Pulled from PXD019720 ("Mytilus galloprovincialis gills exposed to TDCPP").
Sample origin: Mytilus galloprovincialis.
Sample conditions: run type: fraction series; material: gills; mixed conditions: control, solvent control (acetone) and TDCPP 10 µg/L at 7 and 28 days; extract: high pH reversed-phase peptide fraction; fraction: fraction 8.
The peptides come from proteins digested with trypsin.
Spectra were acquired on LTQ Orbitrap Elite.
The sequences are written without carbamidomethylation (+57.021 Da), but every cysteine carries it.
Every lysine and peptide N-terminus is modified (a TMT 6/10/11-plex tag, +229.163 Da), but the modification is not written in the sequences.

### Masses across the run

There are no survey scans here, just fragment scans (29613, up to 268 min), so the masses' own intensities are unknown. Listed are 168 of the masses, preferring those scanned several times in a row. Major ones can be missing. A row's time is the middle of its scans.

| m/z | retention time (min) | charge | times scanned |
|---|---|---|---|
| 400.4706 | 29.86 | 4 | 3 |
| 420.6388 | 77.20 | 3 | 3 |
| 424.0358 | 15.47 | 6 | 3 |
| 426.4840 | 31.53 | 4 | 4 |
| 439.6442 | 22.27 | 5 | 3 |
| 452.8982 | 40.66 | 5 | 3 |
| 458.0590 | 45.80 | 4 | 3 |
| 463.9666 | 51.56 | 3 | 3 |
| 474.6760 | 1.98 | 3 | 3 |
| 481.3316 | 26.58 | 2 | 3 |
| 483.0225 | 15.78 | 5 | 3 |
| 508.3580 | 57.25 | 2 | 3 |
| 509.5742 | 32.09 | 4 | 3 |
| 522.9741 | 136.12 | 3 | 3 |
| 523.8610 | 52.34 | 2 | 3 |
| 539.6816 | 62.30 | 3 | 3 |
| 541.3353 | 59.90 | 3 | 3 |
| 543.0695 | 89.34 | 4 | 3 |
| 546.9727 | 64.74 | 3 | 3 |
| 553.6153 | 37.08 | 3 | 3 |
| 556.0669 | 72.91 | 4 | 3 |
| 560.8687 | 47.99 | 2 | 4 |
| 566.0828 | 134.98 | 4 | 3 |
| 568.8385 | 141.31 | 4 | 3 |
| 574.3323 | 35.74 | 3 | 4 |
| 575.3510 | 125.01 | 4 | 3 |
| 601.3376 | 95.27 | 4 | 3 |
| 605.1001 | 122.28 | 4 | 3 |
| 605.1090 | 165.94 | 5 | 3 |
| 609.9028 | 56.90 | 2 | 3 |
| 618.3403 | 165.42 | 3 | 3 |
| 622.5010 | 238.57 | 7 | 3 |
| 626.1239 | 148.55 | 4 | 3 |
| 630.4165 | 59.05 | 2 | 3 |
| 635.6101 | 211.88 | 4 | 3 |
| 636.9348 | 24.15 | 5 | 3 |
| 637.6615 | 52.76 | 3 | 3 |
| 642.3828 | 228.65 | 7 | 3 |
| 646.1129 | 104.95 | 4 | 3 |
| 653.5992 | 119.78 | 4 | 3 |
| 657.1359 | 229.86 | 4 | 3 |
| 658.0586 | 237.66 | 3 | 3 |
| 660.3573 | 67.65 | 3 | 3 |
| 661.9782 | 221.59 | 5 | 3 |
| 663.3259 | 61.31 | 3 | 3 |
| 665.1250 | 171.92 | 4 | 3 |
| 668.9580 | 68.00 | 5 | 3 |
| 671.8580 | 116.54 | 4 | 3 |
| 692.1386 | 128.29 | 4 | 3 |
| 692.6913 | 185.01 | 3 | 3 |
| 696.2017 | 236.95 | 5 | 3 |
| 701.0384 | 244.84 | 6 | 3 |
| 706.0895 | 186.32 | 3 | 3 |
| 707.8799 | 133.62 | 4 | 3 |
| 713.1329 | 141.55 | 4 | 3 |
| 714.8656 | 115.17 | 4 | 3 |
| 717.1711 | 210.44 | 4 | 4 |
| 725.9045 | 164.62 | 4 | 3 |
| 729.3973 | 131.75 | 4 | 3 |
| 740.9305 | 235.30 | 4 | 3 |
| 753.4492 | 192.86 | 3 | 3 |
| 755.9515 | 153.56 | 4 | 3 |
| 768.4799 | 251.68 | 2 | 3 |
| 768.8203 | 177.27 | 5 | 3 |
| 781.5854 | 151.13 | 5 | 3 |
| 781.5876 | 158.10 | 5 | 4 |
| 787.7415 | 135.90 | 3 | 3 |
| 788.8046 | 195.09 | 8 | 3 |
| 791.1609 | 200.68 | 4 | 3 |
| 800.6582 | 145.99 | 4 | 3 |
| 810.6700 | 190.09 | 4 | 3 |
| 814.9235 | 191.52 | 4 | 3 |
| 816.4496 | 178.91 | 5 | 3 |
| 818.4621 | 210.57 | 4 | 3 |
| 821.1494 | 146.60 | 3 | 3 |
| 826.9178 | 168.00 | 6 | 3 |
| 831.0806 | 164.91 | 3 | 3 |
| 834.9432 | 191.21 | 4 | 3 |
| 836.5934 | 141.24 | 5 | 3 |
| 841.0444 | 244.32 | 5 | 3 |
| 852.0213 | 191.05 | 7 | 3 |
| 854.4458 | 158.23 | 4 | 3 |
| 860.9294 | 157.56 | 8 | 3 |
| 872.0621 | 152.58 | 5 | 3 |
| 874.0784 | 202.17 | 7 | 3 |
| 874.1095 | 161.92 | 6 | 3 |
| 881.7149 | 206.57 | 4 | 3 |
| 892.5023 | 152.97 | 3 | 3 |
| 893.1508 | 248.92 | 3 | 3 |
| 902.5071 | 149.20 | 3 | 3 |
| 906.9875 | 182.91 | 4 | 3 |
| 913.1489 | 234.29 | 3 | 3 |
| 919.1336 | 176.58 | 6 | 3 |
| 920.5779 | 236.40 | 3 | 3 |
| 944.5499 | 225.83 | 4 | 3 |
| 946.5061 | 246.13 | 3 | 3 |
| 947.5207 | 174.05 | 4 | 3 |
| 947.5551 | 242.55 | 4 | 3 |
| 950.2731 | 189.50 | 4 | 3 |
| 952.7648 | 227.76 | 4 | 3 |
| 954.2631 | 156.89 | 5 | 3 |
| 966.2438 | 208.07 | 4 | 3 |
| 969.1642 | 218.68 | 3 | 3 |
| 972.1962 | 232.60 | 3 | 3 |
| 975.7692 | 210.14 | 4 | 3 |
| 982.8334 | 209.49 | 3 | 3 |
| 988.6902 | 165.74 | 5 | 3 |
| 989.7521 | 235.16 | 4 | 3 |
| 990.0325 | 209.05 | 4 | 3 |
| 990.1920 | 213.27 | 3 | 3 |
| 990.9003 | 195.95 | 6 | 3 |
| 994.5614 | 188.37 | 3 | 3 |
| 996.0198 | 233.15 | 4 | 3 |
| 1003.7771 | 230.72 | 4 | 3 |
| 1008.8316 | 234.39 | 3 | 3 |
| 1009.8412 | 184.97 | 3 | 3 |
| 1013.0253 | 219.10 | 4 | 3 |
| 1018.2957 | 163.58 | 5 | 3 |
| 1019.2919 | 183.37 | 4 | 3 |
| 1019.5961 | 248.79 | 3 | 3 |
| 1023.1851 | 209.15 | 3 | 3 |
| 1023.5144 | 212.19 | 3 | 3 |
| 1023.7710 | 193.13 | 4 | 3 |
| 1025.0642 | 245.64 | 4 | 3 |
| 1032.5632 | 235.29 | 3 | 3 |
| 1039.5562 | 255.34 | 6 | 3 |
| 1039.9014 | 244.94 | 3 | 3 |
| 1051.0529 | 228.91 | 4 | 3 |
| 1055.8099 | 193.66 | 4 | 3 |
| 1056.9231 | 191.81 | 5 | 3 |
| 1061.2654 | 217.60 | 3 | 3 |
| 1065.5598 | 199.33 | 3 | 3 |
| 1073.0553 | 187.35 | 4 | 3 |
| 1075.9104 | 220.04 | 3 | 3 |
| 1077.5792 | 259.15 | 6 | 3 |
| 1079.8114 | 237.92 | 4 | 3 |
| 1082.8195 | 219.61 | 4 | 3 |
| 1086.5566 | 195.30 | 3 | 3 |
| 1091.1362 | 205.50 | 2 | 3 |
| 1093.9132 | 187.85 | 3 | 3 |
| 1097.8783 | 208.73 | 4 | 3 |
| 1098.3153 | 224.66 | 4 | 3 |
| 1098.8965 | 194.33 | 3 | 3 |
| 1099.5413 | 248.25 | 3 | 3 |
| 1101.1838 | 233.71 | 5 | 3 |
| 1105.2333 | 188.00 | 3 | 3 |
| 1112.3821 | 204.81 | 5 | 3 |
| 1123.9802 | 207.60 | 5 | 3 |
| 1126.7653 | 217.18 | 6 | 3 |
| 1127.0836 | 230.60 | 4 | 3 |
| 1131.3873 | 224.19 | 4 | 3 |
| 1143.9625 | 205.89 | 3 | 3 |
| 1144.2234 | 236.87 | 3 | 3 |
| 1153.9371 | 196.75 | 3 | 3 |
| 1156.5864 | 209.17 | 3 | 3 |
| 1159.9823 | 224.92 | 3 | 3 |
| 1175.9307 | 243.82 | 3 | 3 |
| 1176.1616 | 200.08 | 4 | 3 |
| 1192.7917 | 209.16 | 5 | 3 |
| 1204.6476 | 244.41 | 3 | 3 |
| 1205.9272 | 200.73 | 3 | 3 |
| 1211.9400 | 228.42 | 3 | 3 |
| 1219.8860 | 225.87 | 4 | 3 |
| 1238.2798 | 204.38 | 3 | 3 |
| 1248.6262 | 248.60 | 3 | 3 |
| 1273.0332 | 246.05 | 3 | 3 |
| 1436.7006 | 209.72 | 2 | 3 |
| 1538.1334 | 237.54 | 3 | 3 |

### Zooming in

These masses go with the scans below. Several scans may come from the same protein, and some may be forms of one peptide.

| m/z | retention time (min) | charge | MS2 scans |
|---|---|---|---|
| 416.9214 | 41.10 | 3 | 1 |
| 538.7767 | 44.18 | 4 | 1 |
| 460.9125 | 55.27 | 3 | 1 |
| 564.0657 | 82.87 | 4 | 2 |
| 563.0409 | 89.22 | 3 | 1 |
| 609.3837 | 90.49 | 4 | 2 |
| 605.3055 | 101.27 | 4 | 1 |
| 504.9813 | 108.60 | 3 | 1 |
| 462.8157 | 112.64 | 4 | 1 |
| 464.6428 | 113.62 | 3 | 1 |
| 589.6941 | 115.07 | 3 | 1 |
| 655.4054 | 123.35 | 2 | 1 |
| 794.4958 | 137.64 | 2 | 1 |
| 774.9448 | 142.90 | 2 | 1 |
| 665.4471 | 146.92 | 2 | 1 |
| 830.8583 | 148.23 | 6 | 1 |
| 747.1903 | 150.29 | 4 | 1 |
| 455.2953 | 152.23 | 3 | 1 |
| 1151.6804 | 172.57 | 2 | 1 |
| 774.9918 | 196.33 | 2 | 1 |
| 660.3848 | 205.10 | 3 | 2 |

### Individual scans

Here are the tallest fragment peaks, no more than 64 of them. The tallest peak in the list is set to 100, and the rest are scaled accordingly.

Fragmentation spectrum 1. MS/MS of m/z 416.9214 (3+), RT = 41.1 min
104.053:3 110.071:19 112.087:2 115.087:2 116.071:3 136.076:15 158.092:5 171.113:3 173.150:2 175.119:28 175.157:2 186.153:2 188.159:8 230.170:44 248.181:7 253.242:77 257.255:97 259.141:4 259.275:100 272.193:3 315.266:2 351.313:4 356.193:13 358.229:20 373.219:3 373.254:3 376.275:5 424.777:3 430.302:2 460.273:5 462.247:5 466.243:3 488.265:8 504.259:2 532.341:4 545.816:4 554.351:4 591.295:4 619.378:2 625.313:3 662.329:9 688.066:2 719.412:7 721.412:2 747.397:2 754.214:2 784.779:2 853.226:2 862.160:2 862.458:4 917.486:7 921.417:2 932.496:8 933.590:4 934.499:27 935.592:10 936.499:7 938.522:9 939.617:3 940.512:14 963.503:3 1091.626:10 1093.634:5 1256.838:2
First choice: KASMPTR - 0.90
Source protein: Ankyrin (MGAL_10B052103, A0A8B6H9A3)
Explained peaks:
230.170	intact tag
175.119	y1
356.193	y3-NH3
662.329	y6
158.092	y1-NH3
259.141	y2-NH3
591.295	y5
373.219	y3
104.053	Imm-M
373.254	b3²⁺
112.087	Imm-R-NH3
504.259	y4

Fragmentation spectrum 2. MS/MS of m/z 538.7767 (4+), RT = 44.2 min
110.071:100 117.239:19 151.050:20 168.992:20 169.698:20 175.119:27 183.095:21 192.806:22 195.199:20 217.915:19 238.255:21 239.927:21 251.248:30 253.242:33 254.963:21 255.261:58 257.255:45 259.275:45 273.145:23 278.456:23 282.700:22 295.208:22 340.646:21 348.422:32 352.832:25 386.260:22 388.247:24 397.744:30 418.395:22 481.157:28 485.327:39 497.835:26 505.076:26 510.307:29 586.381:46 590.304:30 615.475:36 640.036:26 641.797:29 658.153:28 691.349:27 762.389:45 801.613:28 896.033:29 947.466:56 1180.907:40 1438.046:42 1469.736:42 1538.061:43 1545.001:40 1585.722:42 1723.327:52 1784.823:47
First choice: GVVTHSSGNHGQATAWASR - 0.90
Source protein: Serine racemase (MGAL_10B036410, A0A8B6D8G7)
Explained peaks:
110.071	Imm-H
947.466	y9
586.381	b4
762.389	y7
485.327	b3
590.304	y5
691.349	y6
175.119	y1
386.260	b2

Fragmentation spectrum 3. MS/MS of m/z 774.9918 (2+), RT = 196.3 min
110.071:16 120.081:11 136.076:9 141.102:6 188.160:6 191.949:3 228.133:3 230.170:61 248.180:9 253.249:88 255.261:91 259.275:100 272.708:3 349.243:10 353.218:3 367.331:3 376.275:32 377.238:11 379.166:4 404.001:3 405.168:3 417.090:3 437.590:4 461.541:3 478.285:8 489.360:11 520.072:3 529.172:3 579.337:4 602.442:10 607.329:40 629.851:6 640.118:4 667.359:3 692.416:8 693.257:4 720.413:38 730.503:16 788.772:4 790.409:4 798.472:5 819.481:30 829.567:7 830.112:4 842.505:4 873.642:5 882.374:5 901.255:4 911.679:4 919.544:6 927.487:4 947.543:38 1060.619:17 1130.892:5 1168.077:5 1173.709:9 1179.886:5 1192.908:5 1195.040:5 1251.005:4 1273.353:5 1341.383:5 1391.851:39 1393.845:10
First choice: FTELVQLIK - 0.99
Source protein: Transforming growth factor-beta-induced protein (MGAL_10B071309, A0A8B6C1U1)
Explained peaks:
230.170	intact tag
607.329	b3
720.413	b4
947.543	b6
376.275	y1
819.481	b5
1060.619	b7
730.503	y4
120.081	Imm-F
377.238	b1
489.360	y2
602.442	y3
349.243	a1
1173.709	b8
478.285	b2
692.416	a4
829.567	y5
919.544	a6
579.337	a3

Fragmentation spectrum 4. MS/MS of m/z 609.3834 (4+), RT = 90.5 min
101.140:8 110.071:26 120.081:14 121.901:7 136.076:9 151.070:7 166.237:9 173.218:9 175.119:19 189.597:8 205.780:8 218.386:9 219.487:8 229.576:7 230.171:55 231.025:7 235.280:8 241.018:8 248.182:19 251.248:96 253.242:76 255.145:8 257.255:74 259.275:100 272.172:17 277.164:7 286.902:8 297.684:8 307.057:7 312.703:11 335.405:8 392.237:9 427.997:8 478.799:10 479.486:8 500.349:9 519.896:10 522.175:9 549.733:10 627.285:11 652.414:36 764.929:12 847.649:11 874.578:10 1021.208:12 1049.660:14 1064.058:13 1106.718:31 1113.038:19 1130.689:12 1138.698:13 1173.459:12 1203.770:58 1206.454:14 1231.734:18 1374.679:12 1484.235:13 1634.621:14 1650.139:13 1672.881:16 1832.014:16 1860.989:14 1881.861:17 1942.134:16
First choice: KSSLQQTPPKPVAIPR - 0.90
Source protein: PDZ domain-containing protein (MGAL_10B048500, A0A8B6EFB2)
Explained peaks:
1203.770	y9
230.171	intact tag
652.414	y6
1106.718	y8
175.119	y1
1231.734	b7
272.172	y2
1130.689	b6
874.578	b4
255.145	y2-NH3

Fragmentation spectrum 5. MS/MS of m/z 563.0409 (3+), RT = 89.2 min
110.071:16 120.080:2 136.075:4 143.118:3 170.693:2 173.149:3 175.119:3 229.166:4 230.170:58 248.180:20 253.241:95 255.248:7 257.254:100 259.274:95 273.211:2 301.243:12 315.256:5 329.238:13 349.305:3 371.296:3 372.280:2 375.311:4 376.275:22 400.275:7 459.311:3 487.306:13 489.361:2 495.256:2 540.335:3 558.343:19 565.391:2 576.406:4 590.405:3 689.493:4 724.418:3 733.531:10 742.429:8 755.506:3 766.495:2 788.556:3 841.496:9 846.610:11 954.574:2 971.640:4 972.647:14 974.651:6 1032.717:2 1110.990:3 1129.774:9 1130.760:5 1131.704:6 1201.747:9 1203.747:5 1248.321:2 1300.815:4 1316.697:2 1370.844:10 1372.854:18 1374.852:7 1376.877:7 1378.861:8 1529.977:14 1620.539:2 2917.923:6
First choice: VASAPSVIKK - 0.99
Source protein: 60S ribosomal protein L7a (MGAL_10B087486, A0A8B6FKT0)
Explained peaks:
230.170	intact tag
376.275	y1
558.343	b4
329.238	b1
487.306	b3
301.243	a1
846.610	y3
733.531	y2
841.496	b7
1129.774	y6
742.429	b6
400.275	b2
540.335	b4-H2O
459.311	a3
724.418	b6-H2O
372.280	a2
1032.717	y5
565.391	y6²⁺
954.574	b8

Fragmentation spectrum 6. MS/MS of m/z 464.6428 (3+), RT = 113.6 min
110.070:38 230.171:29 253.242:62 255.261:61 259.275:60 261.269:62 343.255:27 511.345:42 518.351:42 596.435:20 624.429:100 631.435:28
First choice: LPALHIAAK - 0.99
Source protein: Ankyrin (MGAL_10B052103, A0A8B6H9A3)
Explained peaks:
624.429	b4
511.345	b3
518.351	y3
110.070	Imm-H
230.171	intact tag
631.435	y4
343.255	b1
596.435	a4

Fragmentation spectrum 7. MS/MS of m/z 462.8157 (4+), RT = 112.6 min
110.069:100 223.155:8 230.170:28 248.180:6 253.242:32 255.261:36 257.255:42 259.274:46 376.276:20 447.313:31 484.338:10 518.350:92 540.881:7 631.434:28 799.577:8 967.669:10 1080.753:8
Against scan 6, this peptide measures about 456.33 Da heavier. The peaks in common include scan 6's y3 and y4. Shifted by that mass: scan 6's b1 to 799.577 (b3 here), b3 to 967.669 (b5 here), b4 to 1080.753 (b6 here).
First choice: VKLPALHIAAK - 0.99
Source protein: Ankyrin (MGAL_10B052103, A0A8B6H9A3)
Explained peaks:
110.069	Imm-H
518.350	y3
447.313	y2
631.434	y4
230.170	intact tag
376.276	y1
484.338	b5²⁺
967.669	b5
799.577	b3
1080.753	b6
540.881	b6²⁺

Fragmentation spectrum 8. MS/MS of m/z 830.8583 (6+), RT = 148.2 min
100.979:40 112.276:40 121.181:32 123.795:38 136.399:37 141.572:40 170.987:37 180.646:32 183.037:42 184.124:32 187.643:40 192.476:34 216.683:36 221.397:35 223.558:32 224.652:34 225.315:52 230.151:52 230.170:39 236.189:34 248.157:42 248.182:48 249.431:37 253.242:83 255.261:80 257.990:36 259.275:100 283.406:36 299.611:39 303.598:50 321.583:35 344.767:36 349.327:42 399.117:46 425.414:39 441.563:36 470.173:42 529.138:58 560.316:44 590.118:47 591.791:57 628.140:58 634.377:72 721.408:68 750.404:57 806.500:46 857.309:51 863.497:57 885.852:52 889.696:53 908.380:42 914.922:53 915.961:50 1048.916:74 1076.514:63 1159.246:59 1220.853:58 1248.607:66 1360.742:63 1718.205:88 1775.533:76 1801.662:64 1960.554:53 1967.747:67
First choice: unassigned

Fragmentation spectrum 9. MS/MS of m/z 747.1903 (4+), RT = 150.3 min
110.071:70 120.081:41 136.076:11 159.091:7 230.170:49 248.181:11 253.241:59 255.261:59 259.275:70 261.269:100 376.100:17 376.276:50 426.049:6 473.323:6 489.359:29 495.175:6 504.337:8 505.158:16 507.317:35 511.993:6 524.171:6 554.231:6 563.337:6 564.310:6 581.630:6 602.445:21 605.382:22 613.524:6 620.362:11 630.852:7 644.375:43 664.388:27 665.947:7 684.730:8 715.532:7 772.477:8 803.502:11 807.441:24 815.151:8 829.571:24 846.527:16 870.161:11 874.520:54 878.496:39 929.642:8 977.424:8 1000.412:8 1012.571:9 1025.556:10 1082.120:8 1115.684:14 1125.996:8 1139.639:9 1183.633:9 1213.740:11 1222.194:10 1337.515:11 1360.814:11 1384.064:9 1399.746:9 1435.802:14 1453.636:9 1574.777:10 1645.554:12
First choice: LGYTPLHQAAQQGHVQVVNLLLK - 0.90
Source protein: Ankyrin (MGAL_10B052103, A0A8B6H9A3)
Explained peaks:
110.071	Imm-H
874.520	b6
376.276	y1
230.170	intact tag
489.359	y2
664.388	b4
829.571	y5
602.445	y3
846.527	a6
136.076	Imm-Y
1139.639	b8
715.532	y4
563.337	b3

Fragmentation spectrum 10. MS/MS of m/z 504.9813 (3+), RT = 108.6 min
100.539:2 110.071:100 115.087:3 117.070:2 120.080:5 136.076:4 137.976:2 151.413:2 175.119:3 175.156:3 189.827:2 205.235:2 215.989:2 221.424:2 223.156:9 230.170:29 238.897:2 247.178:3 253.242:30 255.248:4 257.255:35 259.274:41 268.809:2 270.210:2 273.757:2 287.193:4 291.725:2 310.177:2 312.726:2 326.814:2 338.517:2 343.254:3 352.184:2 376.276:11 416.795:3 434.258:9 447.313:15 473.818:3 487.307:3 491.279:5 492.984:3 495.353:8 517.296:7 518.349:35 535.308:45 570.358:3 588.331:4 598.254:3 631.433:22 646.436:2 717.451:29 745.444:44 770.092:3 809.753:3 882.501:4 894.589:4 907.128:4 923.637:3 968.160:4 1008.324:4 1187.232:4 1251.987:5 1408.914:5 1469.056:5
First choice: GFTPLHIAAK - 0.99
Source protein: Ankyrin (MGAL_10B052103, A0A8B6H9A3)
Explained peaks:
110.071	Imm-H
535.308	b3
745.444	b5
518.349	y3
230.170	intact tag
717.451	a5
631.433	y4
447.313	y2
376.276	y1
434.258	b2
517.296	b3-H2O
120.080	Imm-F
882.501	b6
287.193	b1

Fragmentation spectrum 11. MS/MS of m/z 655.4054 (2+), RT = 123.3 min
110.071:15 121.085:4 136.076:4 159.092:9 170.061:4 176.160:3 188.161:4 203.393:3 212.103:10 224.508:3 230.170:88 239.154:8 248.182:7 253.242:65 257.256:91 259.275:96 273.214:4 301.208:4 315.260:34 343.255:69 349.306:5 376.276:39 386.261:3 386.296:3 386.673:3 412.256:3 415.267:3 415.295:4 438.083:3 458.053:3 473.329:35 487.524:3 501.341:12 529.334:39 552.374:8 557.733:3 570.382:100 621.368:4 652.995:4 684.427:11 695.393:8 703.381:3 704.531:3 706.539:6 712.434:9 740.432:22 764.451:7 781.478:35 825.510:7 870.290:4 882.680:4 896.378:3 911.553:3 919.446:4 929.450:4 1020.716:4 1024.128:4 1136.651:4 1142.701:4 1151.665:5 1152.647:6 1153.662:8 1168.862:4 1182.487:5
First choice: LWPNPPK - 0.95
Source protein: Serine racemase (MGAL_10B036410, A0A8B6D8G7)
Explained peaks:
570.382	y3
230.170	intact tag
343.255	b1
529.334	b2
376.276	y1
473.329	y2
781.478	y5
315.260	a1
740.432	b4
501.341	a2
684.427	y4
212.103	int. PN
159.092	Imm-W
712.434	a4
552.374	y3-H2O
764.451	y5-NH3

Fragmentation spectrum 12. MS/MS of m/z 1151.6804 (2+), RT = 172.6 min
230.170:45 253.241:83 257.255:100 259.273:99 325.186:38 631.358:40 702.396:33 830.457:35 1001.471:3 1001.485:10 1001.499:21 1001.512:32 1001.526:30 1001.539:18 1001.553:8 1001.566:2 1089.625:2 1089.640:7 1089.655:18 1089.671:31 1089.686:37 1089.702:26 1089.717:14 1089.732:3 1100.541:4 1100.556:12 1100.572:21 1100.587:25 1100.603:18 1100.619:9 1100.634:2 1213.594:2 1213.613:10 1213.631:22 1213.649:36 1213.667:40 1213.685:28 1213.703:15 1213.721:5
First choice: SVSQAQGNVLPNLYLIK - 0.90
Source protein: THD domain-containing protein (MGAL_10B066337, A0A8B6F0P1)
Explained peaks:
230.170	intact tag
631.358	b4
1213.667	b10
325.186	int. LPN
1089.686	y7
830.457	b6
702.396	b5
1001.526	b8
1100.587	b9

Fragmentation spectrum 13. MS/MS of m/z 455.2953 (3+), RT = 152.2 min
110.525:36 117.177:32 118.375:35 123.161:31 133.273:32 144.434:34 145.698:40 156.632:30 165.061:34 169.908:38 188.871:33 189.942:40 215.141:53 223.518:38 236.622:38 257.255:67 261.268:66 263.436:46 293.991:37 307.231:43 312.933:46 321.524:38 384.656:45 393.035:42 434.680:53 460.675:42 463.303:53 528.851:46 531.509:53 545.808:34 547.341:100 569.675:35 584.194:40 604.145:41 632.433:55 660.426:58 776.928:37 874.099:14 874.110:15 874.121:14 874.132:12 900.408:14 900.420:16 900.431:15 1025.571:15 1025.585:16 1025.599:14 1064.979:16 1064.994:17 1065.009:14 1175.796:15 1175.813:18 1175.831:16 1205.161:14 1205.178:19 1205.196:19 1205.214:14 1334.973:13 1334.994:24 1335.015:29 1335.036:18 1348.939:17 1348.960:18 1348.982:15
First choice: no confident match

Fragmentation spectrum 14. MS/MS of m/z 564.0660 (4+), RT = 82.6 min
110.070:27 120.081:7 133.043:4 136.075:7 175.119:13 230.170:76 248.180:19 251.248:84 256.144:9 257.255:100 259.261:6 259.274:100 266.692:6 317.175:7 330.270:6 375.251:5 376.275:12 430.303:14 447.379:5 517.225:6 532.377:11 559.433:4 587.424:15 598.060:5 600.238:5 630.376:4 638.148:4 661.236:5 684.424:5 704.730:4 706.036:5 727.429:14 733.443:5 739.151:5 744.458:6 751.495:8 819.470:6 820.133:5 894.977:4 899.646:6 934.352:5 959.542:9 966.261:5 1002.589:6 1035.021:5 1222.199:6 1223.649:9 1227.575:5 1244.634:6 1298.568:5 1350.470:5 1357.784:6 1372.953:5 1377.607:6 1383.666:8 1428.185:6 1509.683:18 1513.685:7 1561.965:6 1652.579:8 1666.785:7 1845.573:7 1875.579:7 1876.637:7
First choice: KPWCYTTNPDKR - 0.90
Source protein: Metalloendopeptidase (MGAL_10B021822, A0A8B6HR08)
Explained peaks:
230.170	intact tag
587.424	b1
727.429	y4-NH3
175.119	y1
532.377	y2
1223.649	y8
959.542	y6
1383.666	y9
136.075	Imm-Y
744.458	y4
266.692	y2²⁺
630.376	y3-NH3
559.433	a1
133.043	Imm-C(cam)

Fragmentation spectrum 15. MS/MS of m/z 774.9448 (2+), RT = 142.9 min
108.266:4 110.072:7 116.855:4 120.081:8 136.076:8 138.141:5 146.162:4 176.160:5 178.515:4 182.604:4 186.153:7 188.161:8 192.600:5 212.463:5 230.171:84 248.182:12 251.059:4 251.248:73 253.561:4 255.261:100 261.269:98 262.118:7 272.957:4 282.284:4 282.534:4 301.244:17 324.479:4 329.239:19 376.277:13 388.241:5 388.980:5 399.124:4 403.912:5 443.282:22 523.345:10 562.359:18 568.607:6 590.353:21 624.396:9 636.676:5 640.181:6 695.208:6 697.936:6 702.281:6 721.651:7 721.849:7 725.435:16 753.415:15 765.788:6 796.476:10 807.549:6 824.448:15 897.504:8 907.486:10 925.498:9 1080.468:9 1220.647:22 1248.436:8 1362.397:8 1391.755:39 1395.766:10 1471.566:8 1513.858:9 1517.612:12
First choice: VNFYATTFK - 0.99
Source protein: Amphiphysin (MGAL_10B030409, A0A8B6E4C0)
Explained peaks:
230.171	intact tag
1220.647	y8
443.282	b2
590.353	b3
329.239	b1
562.359	a3
301.244	a1
725.435	y4
824.448	b5
753.415	b4
376.277	y1
523.345	y2
907.486	b6-H2O
796.476	y5
925.498	b6
624.396	y3
136.076	Imm-Y
120.081	Imm-F
897.504	a6

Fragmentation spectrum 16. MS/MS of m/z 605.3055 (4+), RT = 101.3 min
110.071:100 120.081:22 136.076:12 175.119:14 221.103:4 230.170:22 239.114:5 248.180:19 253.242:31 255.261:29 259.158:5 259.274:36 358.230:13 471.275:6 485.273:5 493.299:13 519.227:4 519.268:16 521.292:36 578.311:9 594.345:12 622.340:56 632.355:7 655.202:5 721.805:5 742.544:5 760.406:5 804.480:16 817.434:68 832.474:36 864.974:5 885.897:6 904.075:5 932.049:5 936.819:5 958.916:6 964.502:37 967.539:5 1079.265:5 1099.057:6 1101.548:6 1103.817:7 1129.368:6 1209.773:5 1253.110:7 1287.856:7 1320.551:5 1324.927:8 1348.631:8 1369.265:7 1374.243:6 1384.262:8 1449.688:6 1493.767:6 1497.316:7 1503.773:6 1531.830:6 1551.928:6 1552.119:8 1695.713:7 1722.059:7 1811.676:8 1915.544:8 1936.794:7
First choice: AGYTPLHTSCHFGQINMVR - 0.99
Source protein: Ankyrin (MGAL_10B052103, A0A8B6H9A3)
Explained peaks:
110.071	Imm-H
817.434	y7
622.340	b4
964.502	y8
832.474	b6
521.292	b3
230.170	intact tag
120.081	Imm-F
804.480	a6
519.268	y4
175.119	y1
493.299	a3
358.230	b2
136.076	Imm-Y
594.345	a4
1348.631	y11
632.355	y5
1101.548	y9
1449.688	y12
239.114	int. HT
760.406	y6
485.273	b7²⁺
221.103	int. HT-H2O

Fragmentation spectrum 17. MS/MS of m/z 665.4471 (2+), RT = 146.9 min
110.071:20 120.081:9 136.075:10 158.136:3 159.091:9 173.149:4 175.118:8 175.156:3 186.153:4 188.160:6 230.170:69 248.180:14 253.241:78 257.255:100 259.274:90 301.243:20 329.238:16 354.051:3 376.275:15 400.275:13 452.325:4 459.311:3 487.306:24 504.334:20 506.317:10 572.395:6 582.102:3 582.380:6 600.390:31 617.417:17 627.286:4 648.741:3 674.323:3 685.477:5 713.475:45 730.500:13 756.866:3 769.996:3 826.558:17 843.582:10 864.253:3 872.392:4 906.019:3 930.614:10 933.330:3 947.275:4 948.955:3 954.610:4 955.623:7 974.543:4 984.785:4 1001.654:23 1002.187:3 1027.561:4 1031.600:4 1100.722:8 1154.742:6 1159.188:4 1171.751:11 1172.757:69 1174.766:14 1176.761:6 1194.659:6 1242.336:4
First choice: VASLLLQK - 0.99
Source protein: Ankyrin (MGAL_10B052103, A0A8B6H9A3)
Explained peaks:
230.170	intact tag
713.475	b5
600.390	b4
487.306	b3
1001.654	y7
301.243	a1
504.334	y2
617.417	y3
826.558	b6
329.238	b1
376.275	y1
400.275	b2
730.500	y4
843.582	y5
930.614	y6
582.380	b4-H2O
572.395	a4
685.477	a5
954.610	b7
459.311	a3

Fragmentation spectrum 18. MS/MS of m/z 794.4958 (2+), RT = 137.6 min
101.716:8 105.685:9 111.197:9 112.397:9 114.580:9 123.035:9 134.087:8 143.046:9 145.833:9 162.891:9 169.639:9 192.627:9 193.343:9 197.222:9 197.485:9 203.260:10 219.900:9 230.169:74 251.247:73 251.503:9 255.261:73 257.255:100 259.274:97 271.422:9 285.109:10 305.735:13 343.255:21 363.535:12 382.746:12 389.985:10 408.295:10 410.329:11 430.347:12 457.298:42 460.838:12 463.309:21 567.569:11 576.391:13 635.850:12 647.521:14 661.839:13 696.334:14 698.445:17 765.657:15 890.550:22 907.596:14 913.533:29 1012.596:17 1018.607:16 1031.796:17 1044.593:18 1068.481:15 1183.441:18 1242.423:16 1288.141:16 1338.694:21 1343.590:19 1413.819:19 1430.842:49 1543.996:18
First choice: LNLQNTVLSK - 0.99
Source protein: glutamate--tRNA ligase (MGAL_10B036714, A0A8B6CIW3)
Explained peaks:
230.169	intact tag
457.298	b2
913.533	b6
890.550	y6
463.309	y2
343.255	b1
1012.596	b7
698.445	b4
1018.607	y7
576.391	y3

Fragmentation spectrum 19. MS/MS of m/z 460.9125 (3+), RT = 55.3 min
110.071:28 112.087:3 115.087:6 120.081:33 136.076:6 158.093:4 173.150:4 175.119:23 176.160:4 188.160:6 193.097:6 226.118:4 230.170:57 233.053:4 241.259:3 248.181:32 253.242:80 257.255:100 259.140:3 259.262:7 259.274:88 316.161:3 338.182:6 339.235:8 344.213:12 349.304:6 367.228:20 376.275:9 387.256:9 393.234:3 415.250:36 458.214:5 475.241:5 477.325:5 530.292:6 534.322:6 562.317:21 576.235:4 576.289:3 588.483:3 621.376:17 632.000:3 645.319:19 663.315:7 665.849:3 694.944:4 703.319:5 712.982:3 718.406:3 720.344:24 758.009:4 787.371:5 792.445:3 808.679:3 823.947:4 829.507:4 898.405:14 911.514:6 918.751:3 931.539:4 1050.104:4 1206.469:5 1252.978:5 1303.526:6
First choice: NAFVGSTHYR - 0.99
Source protein: MACPF domain-containing protein (MGAL_10B031320, A0A8B6CM93)
Explained peaks:
230.170	intact tag
415.250	b2
120.081	Imm-F
110.071	Imm-H
720.344	y6
175.119	y1
562.317	b3
344.213	b1
387.256	a2
663.315	y5
136.076	Imm-Y
534.322	a3
338.182	y2
703.319	y6-NH3
458.214	y3-NH3
475.241	y3
158.093	y1-NH3
576.289	y4
112.087	Imm-R-NH3
718.406	b5

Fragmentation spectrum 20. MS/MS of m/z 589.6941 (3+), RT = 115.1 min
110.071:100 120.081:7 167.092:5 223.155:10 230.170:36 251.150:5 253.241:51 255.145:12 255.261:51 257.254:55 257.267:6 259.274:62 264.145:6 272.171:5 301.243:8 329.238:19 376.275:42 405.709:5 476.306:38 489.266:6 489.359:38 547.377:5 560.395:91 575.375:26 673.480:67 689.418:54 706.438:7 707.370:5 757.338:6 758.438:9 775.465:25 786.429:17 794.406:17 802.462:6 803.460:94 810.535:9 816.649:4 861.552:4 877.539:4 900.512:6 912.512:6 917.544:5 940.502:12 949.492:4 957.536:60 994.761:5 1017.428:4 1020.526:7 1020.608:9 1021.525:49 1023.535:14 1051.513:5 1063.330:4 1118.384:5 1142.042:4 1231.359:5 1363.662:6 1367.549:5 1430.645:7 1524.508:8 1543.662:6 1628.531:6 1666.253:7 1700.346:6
First choice: VFVNNPGHLAIK - 0.99
Source protein: THD domain-containing protein (MGAL_10B066337, A0A8B6F0P1)
Explained peaks:
110.071	Imm-H
803.460	b5
560.395	y3
673.480	y4
957.536	b7
689.418	b4
376.275	y1
489.359	y2
476.306	b2
230.170	intact tag
575.375	b3
775.465	a5
329.238	b1
786.429	b5-NH3
940.502	b7-NH3
223.155	int. HL-CO
810.535	y5
301.243	a1
120.081	Imm-F
900.512	b6
547.377	a3
251.150	int. HL

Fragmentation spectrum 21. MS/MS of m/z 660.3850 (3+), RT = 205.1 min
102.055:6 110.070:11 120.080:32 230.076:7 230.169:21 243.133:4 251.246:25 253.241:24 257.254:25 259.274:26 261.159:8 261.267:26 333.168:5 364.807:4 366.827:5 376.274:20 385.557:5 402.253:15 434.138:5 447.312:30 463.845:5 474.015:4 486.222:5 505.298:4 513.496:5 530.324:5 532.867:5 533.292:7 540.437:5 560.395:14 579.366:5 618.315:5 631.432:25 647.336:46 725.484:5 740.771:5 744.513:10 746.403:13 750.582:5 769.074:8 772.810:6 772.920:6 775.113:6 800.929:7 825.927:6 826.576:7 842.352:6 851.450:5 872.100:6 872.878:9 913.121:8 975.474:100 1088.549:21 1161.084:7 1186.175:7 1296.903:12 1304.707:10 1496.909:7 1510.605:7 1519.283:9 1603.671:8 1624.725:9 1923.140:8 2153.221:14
First choice: TAMNVNDIFLAIAK - 0.99
Source protein: small monomeric GTPase (MGAL_10B040381, A0A8B6H9Y1)
Explained peaks:
975.474	b7
647.336	b4
120.080	Imm-F
447.312	y2
631.432	y4
230.169	intact tag
1088.549	b8
376.274	y1
402.253	b2
560.395	y3
746.403	b5
744.513	y5
261.159	int. IF
533.292	b3
230.076	int. ND
505.298	a3

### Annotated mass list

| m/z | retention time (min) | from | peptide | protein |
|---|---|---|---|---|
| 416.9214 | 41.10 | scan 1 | KASMPTR | Ankyrin (A0A8B6H9A3) |
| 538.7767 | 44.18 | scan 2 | GVVTHSSGNHGQATAWASR | Serine racemase (A0A8B6D8G7) |
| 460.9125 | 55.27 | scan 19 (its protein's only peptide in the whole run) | NAFVGSTHYR | MACPF domain-containing protein (A0A8B6CM93) (rests on one peptide) |
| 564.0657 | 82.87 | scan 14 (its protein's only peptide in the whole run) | KPWCYTTNPDKR | Metalloendopeptidase (A0A8B6HR08) (rests on one peptide) |
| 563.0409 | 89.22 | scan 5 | VASAPSVIKK | 60S ribosomal protein L7a (A0A8B6FKT0) |
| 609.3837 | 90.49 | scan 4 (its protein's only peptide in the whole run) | KSSLQQTPPKPVAIPR | PDZ domain-containing protein (A0A8B6EFB2) (rests on one peptide) |
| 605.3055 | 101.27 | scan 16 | AGYTPLHTSCHFGQINMVR | Ankyrin (A0A8B6H9A3) |
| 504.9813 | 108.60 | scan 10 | GFTPLHIAAK | Ankyrin (A0A8B6H9A3) |
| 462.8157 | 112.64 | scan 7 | VKLPALHIAAK | Ankyrin (A0A8B6H9A3) |
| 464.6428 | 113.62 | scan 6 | LPALHIAAK | Ankyrin (A0A8B6H9A3) |
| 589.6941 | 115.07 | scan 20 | VFVNNPGHLAIK | THD domain-containing protein (A0A8B6F0P1) |
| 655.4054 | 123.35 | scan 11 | LWPNPPK | Serine racemase (A0A8B6D8G7) |
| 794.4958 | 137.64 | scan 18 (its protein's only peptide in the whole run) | LNLQNTVLSK | glutamate--tRNA ligase (A0A8B6CIW3) (rests on one peptide) |
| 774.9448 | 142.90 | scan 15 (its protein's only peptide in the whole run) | VNFYATTFK | Amphiphysin (A0A8B6E4C0) (rests on one peptide) |
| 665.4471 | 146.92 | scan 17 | VASLLLQK | Ankyrin (A0A8B6H9A3) |
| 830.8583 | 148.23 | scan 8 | no label | - |
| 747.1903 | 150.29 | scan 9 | LGYTPLHQAAQQGHVQVVNLLLK | Ankyrin (A0A8B6H9A3) |
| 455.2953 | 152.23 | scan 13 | no label | - |
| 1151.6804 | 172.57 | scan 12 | SVSQAQGNVLPNLYLIK | THD domain-containing protein (A0A8B6F0P1) |
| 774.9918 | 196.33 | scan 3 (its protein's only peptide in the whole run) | FTELVQLIK | Transforming growth factor-beta-induced protein (A0A8B6C1U1) (rests on one peptide) |
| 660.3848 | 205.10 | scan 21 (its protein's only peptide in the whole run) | TAMNVNDIFLAIAK | small monomeric GTPase (A0A8B6H9Y1) (rests on one peptide) |

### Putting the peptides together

- Scans 1, 6, 7, 9, 10, 16 and 17: 7 peptides of Ankyrin (MGAL_10B052103, A0A8B6H9A3). These scans cover residues 156-166, 521-530, 536-543, 685-703, 718-740 and 1148-1154 of its 1193 residues.
- Scans 2 and 11: 2 peptides of Serine racemase (MGAL_10B036410, A0A8B6D8G7). These scans cover residues 74-92 and 222-228 of its 331 residues.
- Scans 12 and 20: 2 peptides of THD domain-containing protein (MGAL_10B066337, A0A8B6F0P1). These scans cover residues 180-196 and 306-317 of its 336 residues.